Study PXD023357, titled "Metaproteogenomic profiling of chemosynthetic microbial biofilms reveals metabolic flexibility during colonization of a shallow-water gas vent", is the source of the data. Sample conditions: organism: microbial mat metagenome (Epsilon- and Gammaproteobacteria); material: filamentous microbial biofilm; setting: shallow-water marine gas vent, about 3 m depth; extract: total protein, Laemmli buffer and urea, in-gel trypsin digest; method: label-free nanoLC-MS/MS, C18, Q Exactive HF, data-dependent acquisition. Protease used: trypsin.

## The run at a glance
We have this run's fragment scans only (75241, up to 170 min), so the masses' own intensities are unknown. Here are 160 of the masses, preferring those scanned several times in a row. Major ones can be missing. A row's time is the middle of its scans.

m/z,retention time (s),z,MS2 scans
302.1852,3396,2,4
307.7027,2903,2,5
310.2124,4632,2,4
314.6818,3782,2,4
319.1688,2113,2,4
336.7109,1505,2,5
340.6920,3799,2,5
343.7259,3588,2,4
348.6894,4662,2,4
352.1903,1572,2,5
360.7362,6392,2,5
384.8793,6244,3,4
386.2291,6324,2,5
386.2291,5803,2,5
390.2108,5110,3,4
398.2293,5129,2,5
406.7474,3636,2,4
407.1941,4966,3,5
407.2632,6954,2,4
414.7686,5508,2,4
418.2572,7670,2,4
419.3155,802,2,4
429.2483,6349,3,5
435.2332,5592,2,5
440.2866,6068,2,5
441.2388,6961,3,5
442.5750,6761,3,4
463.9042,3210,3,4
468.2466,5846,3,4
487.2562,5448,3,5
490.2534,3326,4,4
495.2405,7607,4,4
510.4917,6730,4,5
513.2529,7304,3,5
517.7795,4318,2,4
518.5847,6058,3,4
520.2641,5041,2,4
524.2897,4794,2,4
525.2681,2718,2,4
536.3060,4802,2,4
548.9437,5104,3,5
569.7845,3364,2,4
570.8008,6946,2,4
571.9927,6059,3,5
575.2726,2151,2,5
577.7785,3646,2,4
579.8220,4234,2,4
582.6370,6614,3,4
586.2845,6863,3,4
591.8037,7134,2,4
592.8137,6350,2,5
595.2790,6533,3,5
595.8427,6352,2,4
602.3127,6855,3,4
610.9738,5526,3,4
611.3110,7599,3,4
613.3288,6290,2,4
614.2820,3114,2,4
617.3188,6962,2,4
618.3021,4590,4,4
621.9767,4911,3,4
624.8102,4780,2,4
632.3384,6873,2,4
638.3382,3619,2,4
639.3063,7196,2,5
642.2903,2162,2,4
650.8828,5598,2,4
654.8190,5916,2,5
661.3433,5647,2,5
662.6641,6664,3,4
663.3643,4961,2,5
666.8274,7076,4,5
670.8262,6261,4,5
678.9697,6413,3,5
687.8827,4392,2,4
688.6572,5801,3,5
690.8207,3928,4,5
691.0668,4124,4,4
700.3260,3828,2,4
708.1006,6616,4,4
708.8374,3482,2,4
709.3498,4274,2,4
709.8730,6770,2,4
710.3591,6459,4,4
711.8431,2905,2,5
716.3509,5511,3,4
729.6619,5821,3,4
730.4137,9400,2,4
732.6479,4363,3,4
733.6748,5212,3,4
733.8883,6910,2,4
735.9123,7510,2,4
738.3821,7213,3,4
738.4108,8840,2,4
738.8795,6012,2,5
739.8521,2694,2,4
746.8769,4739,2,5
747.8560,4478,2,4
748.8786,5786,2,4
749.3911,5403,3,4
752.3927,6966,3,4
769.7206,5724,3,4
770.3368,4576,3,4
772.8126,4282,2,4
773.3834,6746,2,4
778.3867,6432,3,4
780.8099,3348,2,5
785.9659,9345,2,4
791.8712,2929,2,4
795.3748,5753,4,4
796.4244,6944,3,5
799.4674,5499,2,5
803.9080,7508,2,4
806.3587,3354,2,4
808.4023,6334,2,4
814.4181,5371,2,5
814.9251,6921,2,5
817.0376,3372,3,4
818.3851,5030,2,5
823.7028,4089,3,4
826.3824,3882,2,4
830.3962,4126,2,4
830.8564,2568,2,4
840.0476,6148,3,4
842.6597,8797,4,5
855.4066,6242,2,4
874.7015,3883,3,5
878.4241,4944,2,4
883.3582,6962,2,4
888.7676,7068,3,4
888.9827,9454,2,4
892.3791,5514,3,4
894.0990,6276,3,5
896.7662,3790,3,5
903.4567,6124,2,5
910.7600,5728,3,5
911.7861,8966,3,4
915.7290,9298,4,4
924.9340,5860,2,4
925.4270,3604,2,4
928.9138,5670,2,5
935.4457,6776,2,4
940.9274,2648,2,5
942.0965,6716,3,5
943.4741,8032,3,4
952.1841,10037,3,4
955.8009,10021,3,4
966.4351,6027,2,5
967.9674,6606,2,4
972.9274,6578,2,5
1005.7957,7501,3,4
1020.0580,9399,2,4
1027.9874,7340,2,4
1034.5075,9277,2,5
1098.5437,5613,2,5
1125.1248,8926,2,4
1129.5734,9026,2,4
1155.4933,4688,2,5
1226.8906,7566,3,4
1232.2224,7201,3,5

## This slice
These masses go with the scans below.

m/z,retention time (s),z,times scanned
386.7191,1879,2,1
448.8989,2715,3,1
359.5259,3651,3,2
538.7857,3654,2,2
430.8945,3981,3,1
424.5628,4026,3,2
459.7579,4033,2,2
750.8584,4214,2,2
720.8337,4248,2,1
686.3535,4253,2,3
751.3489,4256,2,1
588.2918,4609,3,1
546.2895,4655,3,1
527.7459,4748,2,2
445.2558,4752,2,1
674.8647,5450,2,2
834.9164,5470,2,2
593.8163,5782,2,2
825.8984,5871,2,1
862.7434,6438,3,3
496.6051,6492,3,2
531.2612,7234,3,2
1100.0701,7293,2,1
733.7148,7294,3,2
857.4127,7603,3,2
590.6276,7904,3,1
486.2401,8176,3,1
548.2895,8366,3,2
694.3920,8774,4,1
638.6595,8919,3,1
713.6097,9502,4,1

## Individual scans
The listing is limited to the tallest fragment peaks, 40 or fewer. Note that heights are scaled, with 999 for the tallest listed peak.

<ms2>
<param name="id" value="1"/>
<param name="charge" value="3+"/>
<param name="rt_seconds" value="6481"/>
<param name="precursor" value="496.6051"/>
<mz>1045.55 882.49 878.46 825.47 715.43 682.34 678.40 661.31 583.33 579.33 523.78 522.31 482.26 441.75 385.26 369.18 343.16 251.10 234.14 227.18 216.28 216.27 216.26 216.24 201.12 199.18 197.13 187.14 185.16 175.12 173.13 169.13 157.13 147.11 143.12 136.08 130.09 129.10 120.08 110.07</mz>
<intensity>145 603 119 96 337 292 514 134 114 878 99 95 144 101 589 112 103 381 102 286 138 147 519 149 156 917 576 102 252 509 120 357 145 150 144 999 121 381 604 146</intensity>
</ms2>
Call: ILTDYGFVGHPLR
Chance of being right: 99%
Peaks accounted for: 110.07 is H immonium, 120.08 is F immonium, 136.08 is Y immonium, 175.12 is y1, 199.18 is a2, 227.18 is b2, 385.26 is y3, 441.75 is y8(2+), 522.31 is y4, 579.33 is y5, 678.40 is y6, 825.47 is y7, 882.49 is y8, 1045.55 is y9

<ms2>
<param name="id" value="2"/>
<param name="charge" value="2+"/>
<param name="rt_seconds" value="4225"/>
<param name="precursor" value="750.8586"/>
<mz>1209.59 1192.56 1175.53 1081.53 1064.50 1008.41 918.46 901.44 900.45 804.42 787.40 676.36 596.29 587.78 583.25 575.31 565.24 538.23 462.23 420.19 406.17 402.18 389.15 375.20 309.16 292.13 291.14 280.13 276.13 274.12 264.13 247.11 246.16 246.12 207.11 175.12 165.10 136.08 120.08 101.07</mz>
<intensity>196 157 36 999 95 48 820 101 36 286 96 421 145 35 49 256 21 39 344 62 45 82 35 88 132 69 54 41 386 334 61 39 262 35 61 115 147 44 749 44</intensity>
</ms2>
Call: GSFQYNQTLSEAR
Chance of being right: 99%
Peaks accounted for: 101.07 is Q immonium, 120.08 is F immonium, 136.08 is Y immonium, 175.12 is y1, 246.16 is y2, 264.13 is a3, 274.12 is b3-H2O, 276.13 is int FQ, 292.13 is b3, 375.20 is y3, 402.18 is b4-H2O, 406.17 is int QYN, 420.19 is b4, 462.23 is y4, 565.24 is b5-H2O, 575.31 is y5, 583.25 is b5, 596.29 is y10-H2O(2+), 676.36 is y6, 787.40 is y7-NH3, 804.42 is y7, 900.45 is y8-H2O, 901.44 is y8-NH3, 918.46 is y8, 1064.50 is y9-NH3, 1081.53 is y9, 1192.56 is y10-NH3, 1209.59 is y10

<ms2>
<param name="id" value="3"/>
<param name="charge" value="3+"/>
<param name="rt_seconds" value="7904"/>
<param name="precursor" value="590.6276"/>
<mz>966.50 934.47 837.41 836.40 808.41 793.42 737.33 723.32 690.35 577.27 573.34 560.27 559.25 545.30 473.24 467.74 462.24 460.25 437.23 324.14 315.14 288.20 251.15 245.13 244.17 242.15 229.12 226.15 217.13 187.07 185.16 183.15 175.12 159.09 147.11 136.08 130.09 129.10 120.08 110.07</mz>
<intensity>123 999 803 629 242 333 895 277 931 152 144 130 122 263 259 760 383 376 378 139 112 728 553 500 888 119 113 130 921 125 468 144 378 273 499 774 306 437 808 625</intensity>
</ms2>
Call: IHWQDGVPFIDSMPK
Chance of being right: 99%
Peaks accounted for: 110.07 is H immonium, 120.08 is F immonium, 129.10 is y1-H2O, 130.09 is y1-NH3, 147.11 is y1, 159.09 is W immonium, 217.13 is int PF-CO, 226.15 is y2-H2O, 229.12 is int ID, 244.17 is y2, 245.13 is int PF, 251.15 is b2, 315.14 is int WQ, 324.14 is int HW, 437.23 is b3, 462.24 is y4, 467.74 is y8(2+), 473.24 is int PFID, 559.25 is y5-H2O, 560.27 is int PFIDS, 577.27 is y5, 690.35 is y6, 737.33 is b6, 808.41 is a7, 836.40 is b7, 837.41 is y7, 934.47 is y8

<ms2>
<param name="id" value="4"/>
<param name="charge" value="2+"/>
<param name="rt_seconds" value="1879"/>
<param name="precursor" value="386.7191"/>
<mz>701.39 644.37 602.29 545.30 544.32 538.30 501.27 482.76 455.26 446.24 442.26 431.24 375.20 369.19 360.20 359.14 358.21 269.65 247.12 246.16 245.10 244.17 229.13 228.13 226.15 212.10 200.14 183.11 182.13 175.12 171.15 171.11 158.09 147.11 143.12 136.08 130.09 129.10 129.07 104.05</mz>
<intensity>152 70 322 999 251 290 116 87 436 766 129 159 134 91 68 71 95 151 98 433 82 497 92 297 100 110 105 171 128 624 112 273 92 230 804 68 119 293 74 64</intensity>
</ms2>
Call: AGVVAEAR
Chance of being right: 99%
Peaks accounted for: 129.07 is b2, 143.12 is int VA-CO, 158.09 is y1-NH3, 171.11 is int VA, 175.12 is y1, 200.14 is a3, 228.13 is b3, 229.13 is y2-NH3, 246.16 is y2, 375.20 is y3, 446.24 is y4, 545.30 is y5, 644.37 is y6, 701.39 is y7

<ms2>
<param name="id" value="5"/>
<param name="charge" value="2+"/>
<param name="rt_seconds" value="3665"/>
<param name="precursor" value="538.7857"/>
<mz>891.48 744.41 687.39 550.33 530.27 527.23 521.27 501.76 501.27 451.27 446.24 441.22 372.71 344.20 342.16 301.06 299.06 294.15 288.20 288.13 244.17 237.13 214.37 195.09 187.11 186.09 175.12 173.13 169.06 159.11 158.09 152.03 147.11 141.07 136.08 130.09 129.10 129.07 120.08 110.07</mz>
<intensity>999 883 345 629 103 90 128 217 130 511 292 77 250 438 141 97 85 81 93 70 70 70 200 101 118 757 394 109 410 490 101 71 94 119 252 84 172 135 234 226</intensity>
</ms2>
Call: GQFGHVYLR
Chance of being right: 99%
Peaks accounted for: 110.07 is H immonium, 120.08 is F immonium, 136.08 is Y immonium, 158.09 is a2, 169.06 is b2-NH3, 175.12 is y1, 186.09 is b2, 195.09 is int GH, 237.13 is int HV, 288.20 is y2, 294.15 is int GHV, 342.16 is int FGH, 344.20 is y5(2+), 372.71 is y6(2+), 441.22 is int FGHV, 446.24 is y7(2+), 451.27 is y3, 501.76 is y8-NH3(2+), 527.23 is b5, 530.27 is precursor-NH3(2+), 550.33 is y4, 687.39 is y5, 744.41 is y6, 891.48 is y7

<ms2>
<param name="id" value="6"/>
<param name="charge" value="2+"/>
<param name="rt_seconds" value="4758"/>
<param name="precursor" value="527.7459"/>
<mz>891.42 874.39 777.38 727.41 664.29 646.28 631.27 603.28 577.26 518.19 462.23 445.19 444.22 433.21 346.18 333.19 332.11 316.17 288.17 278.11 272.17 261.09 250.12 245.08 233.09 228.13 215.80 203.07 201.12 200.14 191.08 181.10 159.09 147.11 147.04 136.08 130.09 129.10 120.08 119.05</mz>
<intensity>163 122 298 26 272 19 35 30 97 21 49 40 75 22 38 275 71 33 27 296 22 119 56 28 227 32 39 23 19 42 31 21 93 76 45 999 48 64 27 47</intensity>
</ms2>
Call: YNLSDEWK
Chance of being right: 99%
Peaks accounted for: 129.10 is y1-H2O, 130.09 is y1-NH3, 136.08 is Y immonium, 147.11 is y1, 159.09 is W immonium, 200.14 is int NL-CO, 201.12 is int LS, 203.07 is int SD, 228.13 is int NL, 245.08 is int DE, 250.12 is a2, 261.09 is b2-NH3, 278.11 is b2, 316.17 is y2-NH3, 332.11 is int SDE, 333.19 is y2, 444.22 is y3-H2O, 445.19 is int LSDE, 462.23 is y3, 518.19 is int SDEW, 577.26 is y4, 646.28 is y5-H2O, 664.29 is y5, 777.38 is y6, 874.39 is y7-NH3, 891.42 is y7

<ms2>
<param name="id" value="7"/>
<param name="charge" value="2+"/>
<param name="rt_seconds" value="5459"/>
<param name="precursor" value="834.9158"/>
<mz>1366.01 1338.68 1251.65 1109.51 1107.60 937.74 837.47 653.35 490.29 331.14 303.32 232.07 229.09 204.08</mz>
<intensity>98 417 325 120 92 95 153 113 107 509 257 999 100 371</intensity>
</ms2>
Call: C[Carbamidomethyl]AVSGSGNVAIYTIEK
Chance of being right: 90%
Peaks accounted for: 204.08 is a2, 232.07 is b2, 331.14 is b3, 490.29 is y4, 653.35 is y5, 837.47 is y7, 1107.60 is y10, 1251.65 is y12, 1338.68 is y13

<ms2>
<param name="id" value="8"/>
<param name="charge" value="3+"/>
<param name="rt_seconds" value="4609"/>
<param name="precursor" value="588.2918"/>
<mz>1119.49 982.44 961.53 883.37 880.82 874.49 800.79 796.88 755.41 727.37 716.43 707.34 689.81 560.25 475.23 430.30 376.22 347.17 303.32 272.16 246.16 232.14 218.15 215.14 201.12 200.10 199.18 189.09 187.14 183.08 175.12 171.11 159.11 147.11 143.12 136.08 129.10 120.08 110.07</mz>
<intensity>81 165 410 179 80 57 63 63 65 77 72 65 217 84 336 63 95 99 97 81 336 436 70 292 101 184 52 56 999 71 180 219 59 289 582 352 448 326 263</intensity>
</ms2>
Call: GITIATSHVEYETEGR
Chance of being right: 99%
Peaks accounted for: 110.07 is H immonium, 136.08 is Y immonium, 143.12 is a2, 171.11 is b2, 175.12 is y1, 232.14 is y2, 272.16 is b3, 560.25 is y9(2+), 689.81 is y12(2+), 796.88 is y14(2+), 883.37 is y7, 982.44 is y8, 1119.49 is y9

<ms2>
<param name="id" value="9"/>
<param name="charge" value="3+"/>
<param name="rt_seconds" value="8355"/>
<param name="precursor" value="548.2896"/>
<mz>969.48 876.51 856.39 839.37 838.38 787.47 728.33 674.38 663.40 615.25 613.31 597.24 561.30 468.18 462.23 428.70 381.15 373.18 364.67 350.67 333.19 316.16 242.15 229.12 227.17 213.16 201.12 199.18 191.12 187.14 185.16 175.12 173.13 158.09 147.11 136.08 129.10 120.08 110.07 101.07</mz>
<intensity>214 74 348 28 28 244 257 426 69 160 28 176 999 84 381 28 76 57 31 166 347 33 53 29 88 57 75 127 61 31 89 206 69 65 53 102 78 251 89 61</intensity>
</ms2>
Call: DQHSFLQLIVEGTR
Chance of being right: 99%
Peaks accounted for: 101.07 is Q immonium, 110.07 is H immonium, 120.08 is F immonium, 158.09 is y1-NH3, 175.12 is y1, 185.16 is int IV-CO, 199.18 is int LI-CO, 201.12 is int VE-CO, 213.16 is int IV, 227.17 is int LI, 229.12 is int VE, 242.15 is int LQ, 316.16 is y3-NH3, 333.19 is y3, 364.67 is b6(2+), 381.15 is b3, 428.70 is b7(2+), 462.23 is y4, 468.18 is b4, 561.30 is y5, 597.24 is b5-H2O, 615.25 is b5, 674.38 is y6, 728.33 is b6, 787.47 is y7, 838.38 is b7-H2O, 839.37 is b7-NH3, 856.39 is b7, 969.48 is b8

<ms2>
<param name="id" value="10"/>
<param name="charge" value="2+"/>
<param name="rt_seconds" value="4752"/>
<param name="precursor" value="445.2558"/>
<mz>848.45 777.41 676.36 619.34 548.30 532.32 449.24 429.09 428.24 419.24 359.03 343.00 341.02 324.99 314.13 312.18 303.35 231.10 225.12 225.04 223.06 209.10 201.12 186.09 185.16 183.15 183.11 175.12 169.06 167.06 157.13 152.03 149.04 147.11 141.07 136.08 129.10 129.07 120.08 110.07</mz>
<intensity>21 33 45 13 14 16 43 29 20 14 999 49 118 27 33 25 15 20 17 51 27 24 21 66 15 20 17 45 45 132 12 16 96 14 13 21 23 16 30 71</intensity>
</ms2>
Call: no reliable match

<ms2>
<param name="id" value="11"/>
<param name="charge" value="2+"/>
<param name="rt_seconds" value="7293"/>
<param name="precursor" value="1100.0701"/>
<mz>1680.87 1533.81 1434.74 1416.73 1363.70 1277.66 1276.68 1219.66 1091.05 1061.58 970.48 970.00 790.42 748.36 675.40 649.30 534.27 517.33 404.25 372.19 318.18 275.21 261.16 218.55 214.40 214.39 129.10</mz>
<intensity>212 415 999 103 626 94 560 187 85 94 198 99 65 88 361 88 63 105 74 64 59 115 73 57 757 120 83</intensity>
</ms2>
Call: FLGNSFVASGGTASLDSAIEKK
Chance of being right: 99%
Peaks accounted for: 129.10 is y1-H2O, 261.16 is b2, 275.21 is y2, 318.18 is b3, 372.19 is int LGNS, 404.25 is y3, 517.33 is y4, 649.30 is b6-NH3, 675.40 is y6, 748.36 is b7-NH3, 790.42 is y7, 970.00 is y20(2+), 1061.58 is y10, 1091.05 is precursor-H2O(2+), 1219.66 is y12, 1276.68 is y13, 1363.70 is y14, 1416.73 is y15-H2O, 1434.74 is y15, 1533.81 is y16, 1680.87 is y17

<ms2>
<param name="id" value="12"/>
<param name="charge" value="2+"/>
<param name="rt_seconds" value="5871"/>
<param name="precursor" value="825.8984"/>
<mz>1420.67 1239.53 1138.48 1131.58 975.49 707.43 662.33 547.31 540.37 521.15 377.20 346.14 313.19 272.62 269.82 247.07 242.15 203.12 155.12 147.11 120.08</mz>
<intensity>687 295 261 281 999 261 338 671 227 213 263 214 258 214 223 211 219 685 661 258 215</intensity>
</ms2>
Call: VMDSSGVEAIDGITEK
Chance of being right: 99%
Peaks accounted for: 147.11 is y1, 203.12 is a2, 247.07 is int MD, 346.14 is b3, 377.20 is y3, 547.31 is y5, 662.33 is y6, 975.49 is y9, 1131.58 is y11, 1420.67 is y14

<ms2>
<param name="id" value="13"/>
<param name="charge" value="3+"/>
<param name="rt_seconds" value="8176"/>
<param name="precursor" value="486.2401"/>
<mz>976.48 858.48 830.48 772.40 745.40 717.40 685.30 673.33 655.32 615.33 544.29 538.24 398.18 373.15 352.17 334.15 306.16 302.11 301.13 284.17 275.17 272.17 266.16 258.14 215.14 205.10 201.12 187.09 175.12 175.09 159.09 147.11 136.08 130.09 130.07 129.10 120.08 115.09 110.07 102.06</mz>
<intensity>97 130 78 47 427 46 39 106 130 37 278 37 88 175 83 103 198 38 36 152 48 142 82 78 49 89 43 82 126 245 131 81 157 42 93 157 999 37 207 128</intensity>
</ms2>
Call: FWFGFVEPYHK
Chance of being right: 99%
Peaks accounted for: 102.06 is E immonium, 110.07 is H immonium, 120.08 is F immonium, 129.10 is y1-H2O, 130.09 is y1-NH3, 136.08 is Y immonium, 147.11 is y1, 159.09 is W immonium, 205.10 is int FG, 266.16 is y2-H2O, 284.17 is y2, 301.13 is int YH, 306.16 is a2, 334.15 is b2, 352.17 is int FGF, 398.18 is int PYH, 538.24 is b4, 544.29 is y4, 655.32 is y10(2+), 673.33 is y5, 685.30 is b5, 772.40 is y6, 976.48 is y8

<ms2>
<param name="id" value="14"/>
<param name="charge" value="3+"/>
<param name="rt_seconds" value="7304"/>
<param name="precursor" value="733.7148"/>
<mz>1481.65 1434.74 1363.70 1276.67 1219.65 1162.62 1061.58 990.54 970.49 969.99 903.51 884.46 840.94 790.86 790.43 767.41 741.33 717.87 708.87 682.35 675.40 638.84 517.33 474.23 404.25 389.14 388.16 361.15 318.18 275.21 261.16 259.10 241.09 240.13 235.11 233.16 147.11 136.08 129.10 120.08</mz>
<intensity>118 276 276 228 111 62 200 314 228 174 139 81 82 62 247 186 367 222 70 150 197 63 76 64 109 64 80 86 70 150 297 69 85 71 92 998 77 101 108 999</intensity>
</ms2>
The same neutral mass as scan 11, at another charge and at about the same time. Recurring here: scan 11's y6, y7, y10, y12, y13, y14, y15 and y20(2+).
Call: FLGNSFVASGGTASLDSAIEKK
Chance of being right: 99%
Peaks accounted for: 120.08 is F immonium, 129.10 is y1-H2O, 147.11 is y1, 233.16 is a2, 235.11 is int SF, 241.09 is int GNS-H2O, 259.10 is int GNS, 261.16 is b2, 275.21 is y2, 318.18 is b3, 404.25 is y3, 517.33 is y4, 638.84 is y13(2+), 675.40 is y6, 682.35 is y14(2+), 708.87 is y15-H2O(2+), 717.87 is y15(2+), 767.41 is y16(2+), 790.43 is y7, 840.94 is y17(2+), 884.46 is y18(2+), 903.51 is y8, 969.99 is y20(2+), 970.49 is y20(2+) 13C, 990.54 is y9, 1061.58 is y10, 1162.62 is y11, 1219.65 is y12, 1276.67 is y13, 1363.70 is y14, 1434.74 is y15

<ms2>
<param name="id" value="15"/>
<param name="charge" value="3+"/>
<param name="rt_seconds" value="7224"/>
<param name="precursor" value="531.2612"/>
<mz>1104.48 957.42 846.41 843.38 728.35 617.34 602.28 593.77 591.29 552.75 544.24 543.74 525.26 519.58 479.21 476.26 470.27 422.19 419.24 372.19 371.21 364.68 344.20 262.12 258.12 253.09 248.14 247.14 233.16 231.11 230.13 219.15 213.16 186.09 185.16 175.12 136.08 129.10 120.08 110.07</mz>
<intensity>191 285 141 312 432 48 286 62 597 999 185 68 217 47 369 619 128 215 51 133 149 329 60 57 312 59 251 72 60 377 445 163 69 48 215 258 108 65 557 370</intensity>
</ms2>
Call: QFIVFNDHDGLMR
Chance of being right: 99%
Peaks accounted for: 110.07 is H immonium, 120.08 is F immonium, 175.12 is y1, 185.16 is int IV-CO, 213.16 is int IV, 219.15 is int VF-CO, 247.14 is int VF, 248.14 is a2, 253.09 is int DH, 258.12 is b2-H2O, 262.12 is int FN, 364.68 is y6(2+), 371.21 is b3-H2O, 372.19 is b3-NH3, 419.24 is y3, 422.19 is y7(2+), 470.27 is b4-H2O, 476.26 is y4, 479.21 is y8(2+), 525.26 is precursor-H2O(3+), 543.74 is y9-H2O(2+), 544.24 is y9-NH3(2+), 552.75 is y9(2+), 591.29 is y5, 593.77 is y10-NH3(2+), 602.28 is y10(2+), 617.34 is b5-H2O, 728.35 is y6, 843.38 is y7, 846.41 is b7-H2O, 957.42 is y8, 1104.48 is y9

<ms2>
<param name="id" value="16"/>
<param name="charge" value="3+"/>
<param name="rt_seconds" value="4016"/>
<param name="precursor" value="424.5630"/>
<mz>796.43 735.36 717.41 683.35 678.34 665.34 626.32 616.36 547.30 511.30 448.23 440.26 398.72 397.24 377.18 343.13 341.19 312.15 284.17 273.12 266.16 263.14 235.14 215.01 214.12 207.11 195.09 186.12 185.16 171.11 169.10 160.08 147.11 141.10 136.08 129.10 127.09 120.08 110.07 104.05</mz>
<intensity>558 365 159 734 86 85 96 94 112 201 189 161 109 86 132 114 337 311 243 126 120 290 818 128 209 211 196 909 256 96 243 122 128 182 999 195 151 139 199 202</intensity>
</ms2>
Call: NVYVIGDAVGHK
Chance of being right: 99%
Peaks accounted for: 110.07 is H immonium, 129.10 is y1-H2O, 136.08 is Y immonium, 147.11 is y1, 171.11 is int IG, 186.12 is a2, 195.09 is int GH, 214.12 is b2, 235.14 is int VY-CO, 263.14 is int VY, 266.16 is y2-H2O, 284.17 is y2, 341.19 is y3, 377.18 is b3, 398.72 is y8(2+), 440.26 is y4, 511.30 is y5, 626.32 is y6, 665.34 is y7-H2O, 683.35 is y7, 796.43 is y8

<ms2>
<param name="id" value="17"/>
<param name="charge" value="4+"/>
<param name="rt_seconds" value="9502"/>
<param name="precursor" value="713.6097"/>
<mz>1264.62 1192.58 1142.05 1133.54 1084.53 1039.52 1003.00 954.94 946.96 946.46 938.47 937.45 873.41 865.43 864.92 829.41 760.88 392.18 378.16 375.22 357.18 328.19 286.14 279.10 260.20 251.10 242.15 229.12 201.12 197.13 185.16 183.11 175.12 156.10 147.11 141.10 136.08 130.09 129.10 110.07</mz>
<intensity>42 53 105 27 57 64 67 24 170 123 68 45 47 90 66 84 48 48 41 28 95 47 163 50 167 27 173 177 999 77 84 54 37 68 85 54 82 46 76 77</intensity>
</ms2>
Call: DIGALVDYIYAHSGISHTSTFLDDLK
Chance of being right: 99%
Peaks accounted for: 110.07 is H immonium, 129.10 is y1-H2O, 130.09 is y1-NH3, 136.08 is Y immonium, 147.11 is y1, 201.12 is a2, 229.12 is b2, 242.15 is int IGA, 251.10 is int DY-CO, 260.20 is y2, 279.10 is int DY, 286.14 is b3, 328.19 is int LVD, 357.18 is b4, 375.22 is y3, 378.16 is int VDY, 392.18 is int DYI, 760.88 is y14(2+), 829.41 is y15(2+), 864.92 is y16(2+), 865.43 is y16(2+) 13C, 937.45 is y17-H2O(2+), 938.47 is y8, 946.46 is y17(2+), 946.96 is y17(2+) 13C, 1003.00 is y18(2+), 1039.52 is y9, 1084.53 is y19(2+), 1133.54 is y20-NH3(2+), 1142.05 is y20(2+)

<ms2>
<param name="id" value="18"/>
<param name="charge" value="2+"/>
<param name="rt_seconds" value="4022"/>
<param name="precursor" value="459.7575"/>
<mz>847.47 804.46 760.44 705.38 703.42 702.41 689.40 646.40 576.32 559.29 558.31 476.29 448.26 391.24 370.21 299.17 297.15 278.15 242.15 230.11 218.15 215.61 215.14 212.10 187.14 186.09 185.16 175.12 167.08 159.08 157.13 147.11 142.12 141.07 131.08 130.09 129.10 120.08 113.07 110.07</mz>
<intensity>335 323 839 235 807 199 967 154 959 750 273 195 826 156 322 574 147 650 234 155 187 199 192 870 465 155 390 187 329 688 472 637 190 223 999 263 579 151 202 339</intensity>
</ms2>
Call: ASAIQGIMK
Chance of being right: 99%
Peaks accounted for: 129.10 is y1-H2O, 130.09 is y1-NH3, 131.08 is a2, 141.07 is b2-H2O, 147.11 is y1, 159.08 is b2, 186.09 is int QG, 212.10 is b3-H2O, 230.11 is b3, 242.15 is int IQ, 278.15 is y2, 299.17 is int IQG, 370.21 is int AIQG, 391.24 is y3, 448.26 is y4, 559.29 is y5-NH3, 576.32 is y5, 689.40 is y6, 760.44 is y7, 847.47 is y8

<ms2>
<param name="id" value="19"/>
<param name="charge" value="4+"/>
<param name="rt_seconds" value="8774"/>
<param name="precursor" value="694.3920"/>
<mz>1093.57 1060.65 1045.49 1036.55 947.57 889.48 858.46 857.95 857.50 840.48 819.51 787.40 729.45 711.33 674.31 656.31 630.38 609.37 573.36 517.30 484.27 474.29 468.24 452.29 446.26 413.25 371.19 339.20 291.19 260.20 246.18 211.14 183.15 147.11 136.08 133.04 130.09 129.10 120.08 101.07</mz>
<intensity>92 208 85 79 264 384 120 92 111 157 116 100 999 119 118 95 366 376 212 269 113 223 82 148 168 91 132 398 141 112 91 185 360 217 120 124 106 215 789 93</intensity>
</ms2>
Call: LKGNPVPIQLPIGAEENFQGVVDLVK
Chance of being right: 90%
Peaks accounted for: 101.07 is Q immonium, 120.08 is F immonium, 129.10 is y1-H2O, 130.09 is y1-NH3, 147.11 is y1, 183.15 is int PI-CO, 211.14 is int PI, 246.18 is y2, 339.20 is int PIQ, 371.19 is int IGAE, 413.25 is b4, 452.29 is int PIQL, 468.24 is int PIGAE, 474.29 is y4, 573.36 is y5, 609.37 is b6, 729.45 is y7, 819.51 is b8, 840.48 is y8-NH3, 857.50 is y8, 857.95 is y16(2+), 858.46 is y16(2+) 13C, 947.57 is b9, 1060.65 is b10

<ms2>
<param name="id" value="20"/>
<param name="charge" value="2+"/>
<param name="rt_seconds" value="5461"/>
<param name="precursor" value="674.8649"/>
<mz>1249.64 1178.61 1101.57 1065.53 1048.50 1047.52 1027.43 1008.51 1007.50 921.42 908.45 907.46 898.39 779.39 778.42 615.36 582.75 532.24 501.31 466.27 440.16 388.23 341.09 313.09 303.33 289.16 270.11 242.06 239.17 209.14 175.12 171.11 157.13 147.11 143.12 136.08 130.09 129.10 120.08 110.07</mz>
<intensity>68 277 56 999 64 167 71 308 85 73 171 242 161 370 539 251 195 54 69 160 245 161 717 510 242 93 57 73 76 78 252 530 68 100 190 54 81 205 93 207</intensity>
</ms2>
Call: VAIGTEYNLVNR
Chance of being right: 99%
Peaks accounted for: 136.08 is Y immonium, 143.12 is a2, 171.11 is b2, 175.12 is y1, 289.16 is y2, 388.23 is y3, 501.31 is y4, 615.36 is y5, 778.42 is y6, 907.46 is y7, 1008.51 is y8, 1047.52 is y9-H2O, 1048.50 is y9-NH3, 1065.53 is y9, 1178.61 is y10, 1249.64 is y11

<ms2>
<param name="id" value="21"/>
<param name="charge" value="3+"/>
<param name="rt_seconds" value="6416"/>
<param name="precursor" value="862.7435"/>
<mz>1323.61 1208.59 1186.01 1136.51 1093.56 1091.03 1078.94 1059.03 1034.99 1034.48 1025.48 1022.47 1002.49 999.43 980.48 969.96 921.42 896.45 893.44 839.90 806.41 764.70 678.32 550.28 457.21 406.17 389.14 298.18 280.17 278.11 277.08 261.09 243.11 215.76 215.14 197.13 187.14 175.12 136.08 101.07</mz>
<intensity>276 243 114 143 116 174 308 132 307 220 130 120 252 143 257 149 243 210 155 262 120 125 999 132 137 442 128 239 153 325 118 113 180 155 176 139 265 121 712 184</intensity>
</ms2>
Call: YNQVE[Methyl]M[Oxidation]LNQIDDLSSKPNYER
Chance of being right: 75%
Peaks accounted for: 101.07 is Q immonium, 136.08 is Y immonium, 175.12 is y1, 243.11 is int NQ, 261.09 is b2-NH3, 278.11 is b2, 389.14 is b3-NH3, 406.17 is b3, 678.32 is y5, 806.41 is y6, 839.90 is y14(2+), 893.44 is y7, 896.45 is y15(2+), 969.96 is y16(2+), 980.48 is y8, 1059.03 is y18-CH4SO(2+), 1091.03 is y18(2+), 1093.56 is y9, 1208.59 is y10, 1323.61 is y11

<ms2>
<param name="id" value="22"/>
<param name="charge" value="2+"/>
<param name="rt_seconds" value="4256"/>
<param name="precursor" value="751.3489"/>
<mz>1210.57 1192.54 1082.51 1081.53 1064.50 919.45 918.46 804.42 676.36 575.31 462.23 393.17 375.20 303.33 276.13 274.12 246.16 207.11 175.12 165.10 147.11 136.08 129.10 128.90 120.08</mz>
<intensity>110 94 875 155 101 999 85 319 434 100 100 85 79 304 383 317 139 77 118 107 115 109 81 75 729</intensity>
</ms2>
Against scan 2, the neutral mass is about 0.98 Da heavier. Recurring here: that scan's y1, y2, y3, y4, y5, y6 and y7. Shifted by that mass: that scan's y8 to 919.45, y9 to 1082.51, y10 to 1210.57.
Call: GSFQYN[Deamidated]QTLSEAR
Chance of being right: 90%
Not ruled out: GSFQ[Deamidated]YNQTLSEAR (5%)
Fragments explained for the first candidate: 120.08 is F immonium, 136.08 is Y immonium, 175.12 is y1, 246.16 is y2, 274.12 is b3-H2O, 276.13 is int FQ, 375.20 is y3, 462.23 is y4, 575.31 is y5, 676.36 is y6, 804.42 is y7, 919.45 is y8, 1064.50 is y9-H2O, 1082.51 is y9, 1210.57 is y10

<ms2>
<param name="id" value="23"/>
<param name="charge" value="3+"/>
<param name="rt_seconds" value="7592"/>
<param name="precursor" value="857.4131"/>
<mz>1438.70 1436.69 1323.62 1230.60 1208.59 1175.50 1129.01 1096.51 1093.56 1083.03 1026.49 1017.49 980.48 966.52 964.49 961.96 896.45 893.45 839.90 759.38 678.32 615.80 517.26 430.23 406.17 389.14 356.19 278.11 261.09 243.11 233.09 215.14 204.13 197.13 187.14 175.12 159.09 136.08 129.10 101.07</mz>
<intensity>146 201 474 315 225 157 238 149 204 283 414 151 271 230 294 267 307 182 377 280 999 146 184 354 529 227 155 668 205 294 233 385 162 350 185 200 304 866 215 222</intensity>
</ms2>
Call: YNQVE[Methyl]MLNQIDDLSSKPNYER
Chance of being right: 50%
Peaks accounted for: 101.07 is Q immonium, 136.08 is Y immonium, 175.12 is y1, 243.11 is int NQ, 261.09 is b2-NH3, 278.11 is b2, 356.19 is int LNQ, 389.14 is b3-NH3, 406.17 is b3, 678.32 is y5, 839.90 is y14(2+), 893.45 is y7, 896.45 is y15(2+), 961.96 is y16(2+), 980.48 is y8, 1083.03 is y18(2+), 1093.56 is y9, 1208.59 is y10, 1323.62 is y11, 1436.69 is y12

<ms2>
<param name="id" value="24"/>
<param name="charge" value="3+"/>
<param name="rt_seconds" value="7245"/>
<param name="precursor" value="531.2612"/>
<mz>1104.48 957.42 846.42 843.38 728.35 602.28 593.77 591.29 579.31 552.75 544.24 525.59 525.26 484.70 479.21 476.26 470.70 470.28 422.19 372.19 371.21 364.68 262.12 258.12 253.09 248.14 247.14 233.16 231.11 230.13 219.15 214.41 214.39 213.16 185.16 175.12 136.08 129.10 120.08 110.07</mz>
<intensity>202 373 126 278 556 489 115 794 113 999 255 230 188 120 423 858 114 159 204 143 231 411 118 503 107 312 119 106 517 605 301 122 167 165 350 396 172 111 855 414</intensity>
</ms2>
Same precursor as scan 15 and at about the same time. The peaks in common include scan 15's y6(2+), y7, y7(2+), y8, y8(2+), y9, y9(2+) and y10(2+).
Call: QFIVFNDHDGLMR
Chance of being right: 99%
Peaks accounted for: 110.07 is H immonium, 120.08 is F immonium, 175.12 is y1, 185.16 is int IV-CO, 213.16 is int IV, 219.15 is int VF-CO, 247.14 is int VF, 248.14 is a2, 253.09 is int DH, 258.12 is b2-H2O, 262.12 is int FN, 364.68 is y6(2+), 371.21 is b3-H2O, 372.19 is b3-NH3, 422.19 is y7(2+), 470.28 is b4-H2O, 470.70 is y8-NH3(2+), 476.26 is y4, 479.21 is y8(2+), 525.26 is precursor-H2O(3+), 525.59 is precursor-H2O(3+) 13C, 544.24 is y9-NH3(2+), 552.75 is y9(2+), 591.29 is y5, 593.77 is y10-NH3(2+), 602.28 is y10(2+), 728.35 is y6, 843.38 is y7, 846.42 is b7-H2O, 957.42 is y8, 1104.48 is y9

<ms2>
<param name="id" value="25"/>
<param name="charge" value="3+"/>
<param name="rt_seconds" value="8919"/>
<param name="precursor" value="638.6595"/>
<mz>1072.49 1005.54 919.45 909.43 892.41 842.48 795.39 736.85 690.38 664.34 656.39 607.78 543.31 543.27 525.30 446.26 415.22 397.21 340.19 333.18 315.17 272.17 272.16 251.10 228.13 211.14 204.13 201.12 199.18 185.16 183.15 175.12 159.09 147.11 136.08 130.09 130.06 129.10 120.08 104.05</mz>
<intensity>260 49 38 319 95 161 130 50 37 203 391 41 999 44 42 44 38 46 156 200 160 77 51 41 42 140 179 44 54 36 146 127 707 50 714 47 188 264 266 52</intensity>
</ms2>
Call: KGIFSMMNYWLPLEGK
Chance of being right: 99%
Peaks accounted for: 104.05 is M immonium, 120.08 is F immonium, 129.10 is y1-H2O, 130.09 is y1-NH3, 136.08 is Y immonium, 147.11 is y1, 159.09 is W immonium, 183.15 is int LP-CO, 204.13 is y2, 211.14 is int LP, 272.16 is y5(2+), 315.17 is y3-H2O, 333.18 is y3, 340.19 is int PLE, 397.21 is int PLEG, 446.26 is y4, 525.30 is y5-H2O, 543.31 is y5, 656.39 is y6, 664.34 is b6, 795.39 is b7, 842.48 is y7, 892.41 is b8-NH3, 909.43 is b8, 1005.54 is y8, 1072.49 is b9

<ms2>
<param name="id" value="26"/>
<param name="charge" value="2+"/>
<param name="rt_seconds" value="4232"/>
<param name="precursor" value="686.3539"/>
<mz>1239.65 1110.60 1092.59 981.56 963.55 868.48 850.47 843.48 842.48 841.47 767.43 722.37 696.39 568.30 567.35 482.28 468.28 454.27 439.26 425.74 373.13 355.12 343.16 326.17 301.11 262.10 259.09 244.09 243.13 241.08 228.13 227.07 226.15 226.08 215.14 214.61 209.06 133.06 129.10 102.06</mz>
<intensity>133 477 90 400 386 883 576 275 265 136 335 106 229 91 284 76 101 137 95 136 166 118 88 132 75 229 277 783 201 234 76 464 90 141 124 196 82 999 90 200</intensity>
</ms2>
Call: KPEVIEATIEEN
Chance of being right: 99%
Peaks accounted for: 102.06 is E immonium, 133.06 is y1, 215.14 is int TI, 226.15 is b2, 241.08 is int EE-H2O, 243.13 is int IE, 244.09 is y2-H2O, 259.09 is int EE, 262.10 is y2, 326.17 is int PEV, 373.13 is y3-H2O, 425.74 is b8-H2O(2+), 439.26 is int PEVI, 454.27 is b4, 482.28 is b9-H2O(2+), 567.35 is b5, 568.30 is int PEVIE, 696.39 is b6, 767.43 is b7, 850.47 is b8-H2O, 868.48 is b8, 963.55 is b9-H2O, 981.56 is b9, 1092.59 is b10-H2O, 1110.60 is b10, 1239.65 is b11

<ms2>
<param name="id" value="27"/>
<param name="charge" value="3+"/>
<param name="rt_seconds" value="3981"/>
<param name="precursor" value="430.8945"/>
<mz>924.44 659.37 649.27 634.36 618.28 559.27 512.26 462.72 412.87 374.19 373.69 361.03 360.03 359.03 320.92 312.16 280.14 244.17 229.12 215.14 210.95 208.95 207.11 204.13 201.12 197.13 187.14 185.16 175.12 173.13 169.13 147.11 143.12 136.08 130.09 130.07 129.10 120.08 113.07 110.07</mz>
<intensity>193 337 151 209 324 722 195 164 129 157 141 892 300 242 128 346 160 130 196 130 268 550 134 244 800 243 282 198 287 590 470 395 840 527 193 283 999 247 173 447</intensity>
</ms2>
Call: GIPVDIHPEEGK
Chance of being right: 90%
Peaks accounted for: 110.07 is H immonium, 129.10 is y1-H2O, 130.09 is y1-NH3, 143.12 is a2, 147.11 is y1, 204.13 is y2, 280.14 is y5(2+), 312.16 is int PVD, 374.19 is y10(3+), 462.72 is y8(2+), 512.26 is y9(2+), 559.27 is y5, 924.44 is y8

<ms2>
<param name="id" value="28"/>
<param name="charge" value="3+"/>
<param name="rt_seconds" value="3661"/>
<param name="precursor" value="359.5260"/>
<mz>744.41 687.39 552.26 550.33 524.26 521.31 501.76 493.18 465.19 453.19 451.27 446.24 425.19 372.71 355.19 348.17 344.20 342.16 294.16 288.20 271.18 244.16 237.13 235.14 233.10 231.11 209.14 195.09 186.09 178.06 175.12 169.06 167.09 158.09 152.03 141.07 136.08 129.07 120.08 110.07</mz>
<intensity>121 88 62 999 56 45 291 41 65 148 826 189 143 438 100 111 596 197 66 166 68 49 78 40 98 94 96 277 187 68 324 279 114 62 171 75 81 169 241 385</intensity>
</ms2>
Same neutral mass as scan 5, in a different charge state and at about the same time. The peaks in common include scan 5's y2, y3, y4, y5, y5(2+), y6, y6(2+) and y7(2+).
Call: GQFGHVYLR
Chance of being right: 99%
Peaks accounted for: 110.07 is H immonium, 120.08 is F immonium, 136.08 is Y immonium, 158.09 is a2, 167.09 is int GH-CO, 169.06 is b2-NH3, 175.12 is y1, 186.09 is b2, 195.09 is int GH, 209.14 is int HV-CO, 237.13 is int HV, 271.18 is y2-NH3, 288.20 is y2, 294.16 is int GHV, 342.16 is int FGH, 344.20 is y5(2+), 372.71 is y6(2+), 446.24 is y7(2+), 451.27 is y3, 501.76 is y8-NH3(2+), 550.33 is y4, 687.39 is y5, 744.41 is y6

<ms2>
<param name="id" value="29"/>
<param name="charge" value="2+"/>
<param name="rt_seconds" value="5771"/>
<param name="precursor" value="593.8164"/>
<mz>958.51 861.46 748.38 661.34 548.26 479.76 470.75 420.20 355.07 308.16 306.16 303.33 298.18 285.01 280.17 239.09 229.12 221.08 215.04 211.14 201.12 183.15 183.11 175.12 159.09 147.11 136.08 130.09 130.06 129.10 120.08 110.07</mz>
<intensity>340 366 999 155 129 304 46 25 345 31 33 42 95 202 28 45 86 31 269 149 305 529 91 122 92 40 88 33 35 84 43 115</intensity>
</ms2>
Call: EVPLSLQNMR
Chance of being right: 99%
Peaks accounted for: 175.12 is y1, 183.15 is int PL-CO, 201.12 is a2, 211.14 is int PL, 229.12 is b2, 298.18 is a3, 306.16 is y2, 308.16 is b3-H2O, 420.20 is y3, 470.75 is y8-H2O(2+), 479.76 is y8(2+), 548.26 is y4, 661.34 is y5, 748.38 is y6, 861.46 is y7, 958.51 is y8

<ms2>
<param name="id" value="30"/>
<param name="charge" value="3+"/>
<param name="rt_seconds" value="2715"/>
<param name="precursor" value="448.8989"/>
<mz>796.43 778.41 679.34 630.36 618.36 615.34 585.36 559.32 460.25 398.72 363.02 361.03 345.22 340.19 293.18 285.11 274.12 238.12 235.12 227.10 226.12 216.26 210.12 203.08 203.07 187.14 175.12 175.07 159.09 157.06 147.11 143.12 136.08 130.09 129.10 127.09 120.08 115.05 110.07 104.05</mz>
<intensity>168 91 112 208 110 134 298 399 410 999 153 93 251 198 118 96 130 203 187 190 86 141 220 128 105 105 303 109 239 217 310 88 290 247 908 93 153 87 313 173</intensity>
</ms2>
Call: MDKEAANPELVK
Chance of being right: 60%
Peaks accounted for: 104.05 is M immonium, 129.10 is y1-H2O, 130.09 is y1-NH3, 147.11 is y1, 293.18 is y5(2+), 585.36 is y5

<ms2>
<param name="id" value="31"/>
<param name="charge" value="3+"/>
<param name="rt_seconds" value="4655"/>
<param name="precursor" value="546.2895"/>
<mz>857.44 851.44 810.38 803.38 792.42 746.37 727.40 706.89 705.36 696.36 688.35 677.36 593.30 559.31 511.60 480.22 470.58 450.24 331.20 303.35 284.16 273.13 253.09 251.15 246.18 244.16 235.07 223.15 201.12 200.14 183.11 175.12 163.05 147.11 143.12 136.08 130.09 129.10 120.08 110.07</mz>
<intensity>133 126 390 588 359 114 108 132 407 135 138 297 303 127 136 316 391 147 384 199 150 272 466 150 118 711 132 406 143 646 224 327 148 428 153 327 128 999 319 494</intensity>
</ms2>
Call: NLHDIKIDELDSPK
Chance of being right: 99%
Peaks accounted for: 110.07 is H immonium, 129.10 is y1-H2O, 130.09 is y1-NH3, 147.11 is y1, 200.14 is a2, 223.15 is int LH-CO, 244.16 is y2, 251.15 is int LH, 253.09 is int HD, 331.20 is y3, 470.58 is y12(3+), 480.22 is b4, 559.31 is y5, 593.30 is b5, 688.35 is y6, 696.36 is y12-H2O(2+), 705.36 is y12(2+), 803.38 is y7

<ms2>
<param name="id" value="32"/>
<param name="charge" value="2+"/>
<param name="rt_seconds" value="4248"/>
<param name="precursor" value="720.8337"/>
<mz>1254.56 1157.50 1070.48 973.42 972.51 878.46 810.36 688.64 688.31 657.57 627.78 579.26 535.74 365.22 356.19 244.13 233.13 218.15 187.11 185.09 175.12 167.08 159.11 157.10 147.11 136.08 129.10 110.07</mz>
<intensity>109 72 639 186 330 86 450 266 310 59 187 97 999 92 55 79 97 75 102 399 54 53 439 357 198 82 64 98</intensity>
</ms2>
Call: no reliable match

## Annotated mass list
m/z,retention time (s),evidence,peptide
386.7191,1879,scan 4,AGVVAEAR
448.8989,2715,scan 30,MDKEAANPELVK (uncertain)
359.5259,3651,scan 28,GQFGHVYLR
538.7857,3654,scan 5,GQFGHVYLR
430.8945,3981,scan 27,GIPVDIHPEEGK
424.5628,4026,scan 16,NVYVIGDAVGHK
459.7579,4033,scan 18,ASAIQGIMK
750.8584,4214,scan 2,GSFQYNQTLSEAR
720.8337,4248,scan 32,unlabelled
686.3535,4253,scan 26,KPEVIEATIEEN
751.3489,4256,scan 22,GSFQYN[Deamidated]QTLSEAR (site uncertain)
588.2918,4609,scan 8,GITIATSHVEYETEGR
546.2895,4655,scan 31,NLHDIKIDELDSPK
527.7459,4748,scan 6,YNLSDEWK
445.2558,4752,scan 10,unlabelled
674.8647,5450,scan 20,VAIGTEYNLVNR
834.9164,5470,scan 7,C[Carbamidomethyl]AVSGSGNVAIYTIEK
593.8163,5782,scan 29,EVPLSLQNMR
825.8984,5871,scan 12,VMDSSGVEAIDGITEK
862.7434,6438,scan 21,YNQVE[Methyl]M[Oxidation]LNQIDDLSSKPNYER (uncertain)
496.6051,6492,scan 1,ILTDYGFVGHPLR
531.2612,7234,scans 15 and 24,QFIVFNDHDGLMR
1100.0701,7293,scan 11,FLGNSFVASGGTASLDSAIEKK
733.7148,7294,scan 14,FLGNSFVASGGTASLDSAIEKK
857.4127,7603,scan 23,YNQVE[Methyl]MLNQIDDLSSKPNYER (only a guess)
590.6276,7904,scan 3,IHWQDGVPFIDSMPK
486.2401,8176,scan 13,FWFGFVEPYHK
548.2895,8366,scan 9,DQHSFLQLIVEGTR
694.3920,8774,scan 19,LKGNPVPIQLPIGAEENFQGVVDLVK
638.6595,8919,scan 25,KGIFSMMNYWLPLEGK
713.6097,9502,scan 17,DIGALVDYIYAHSGISHTSTFLDDLK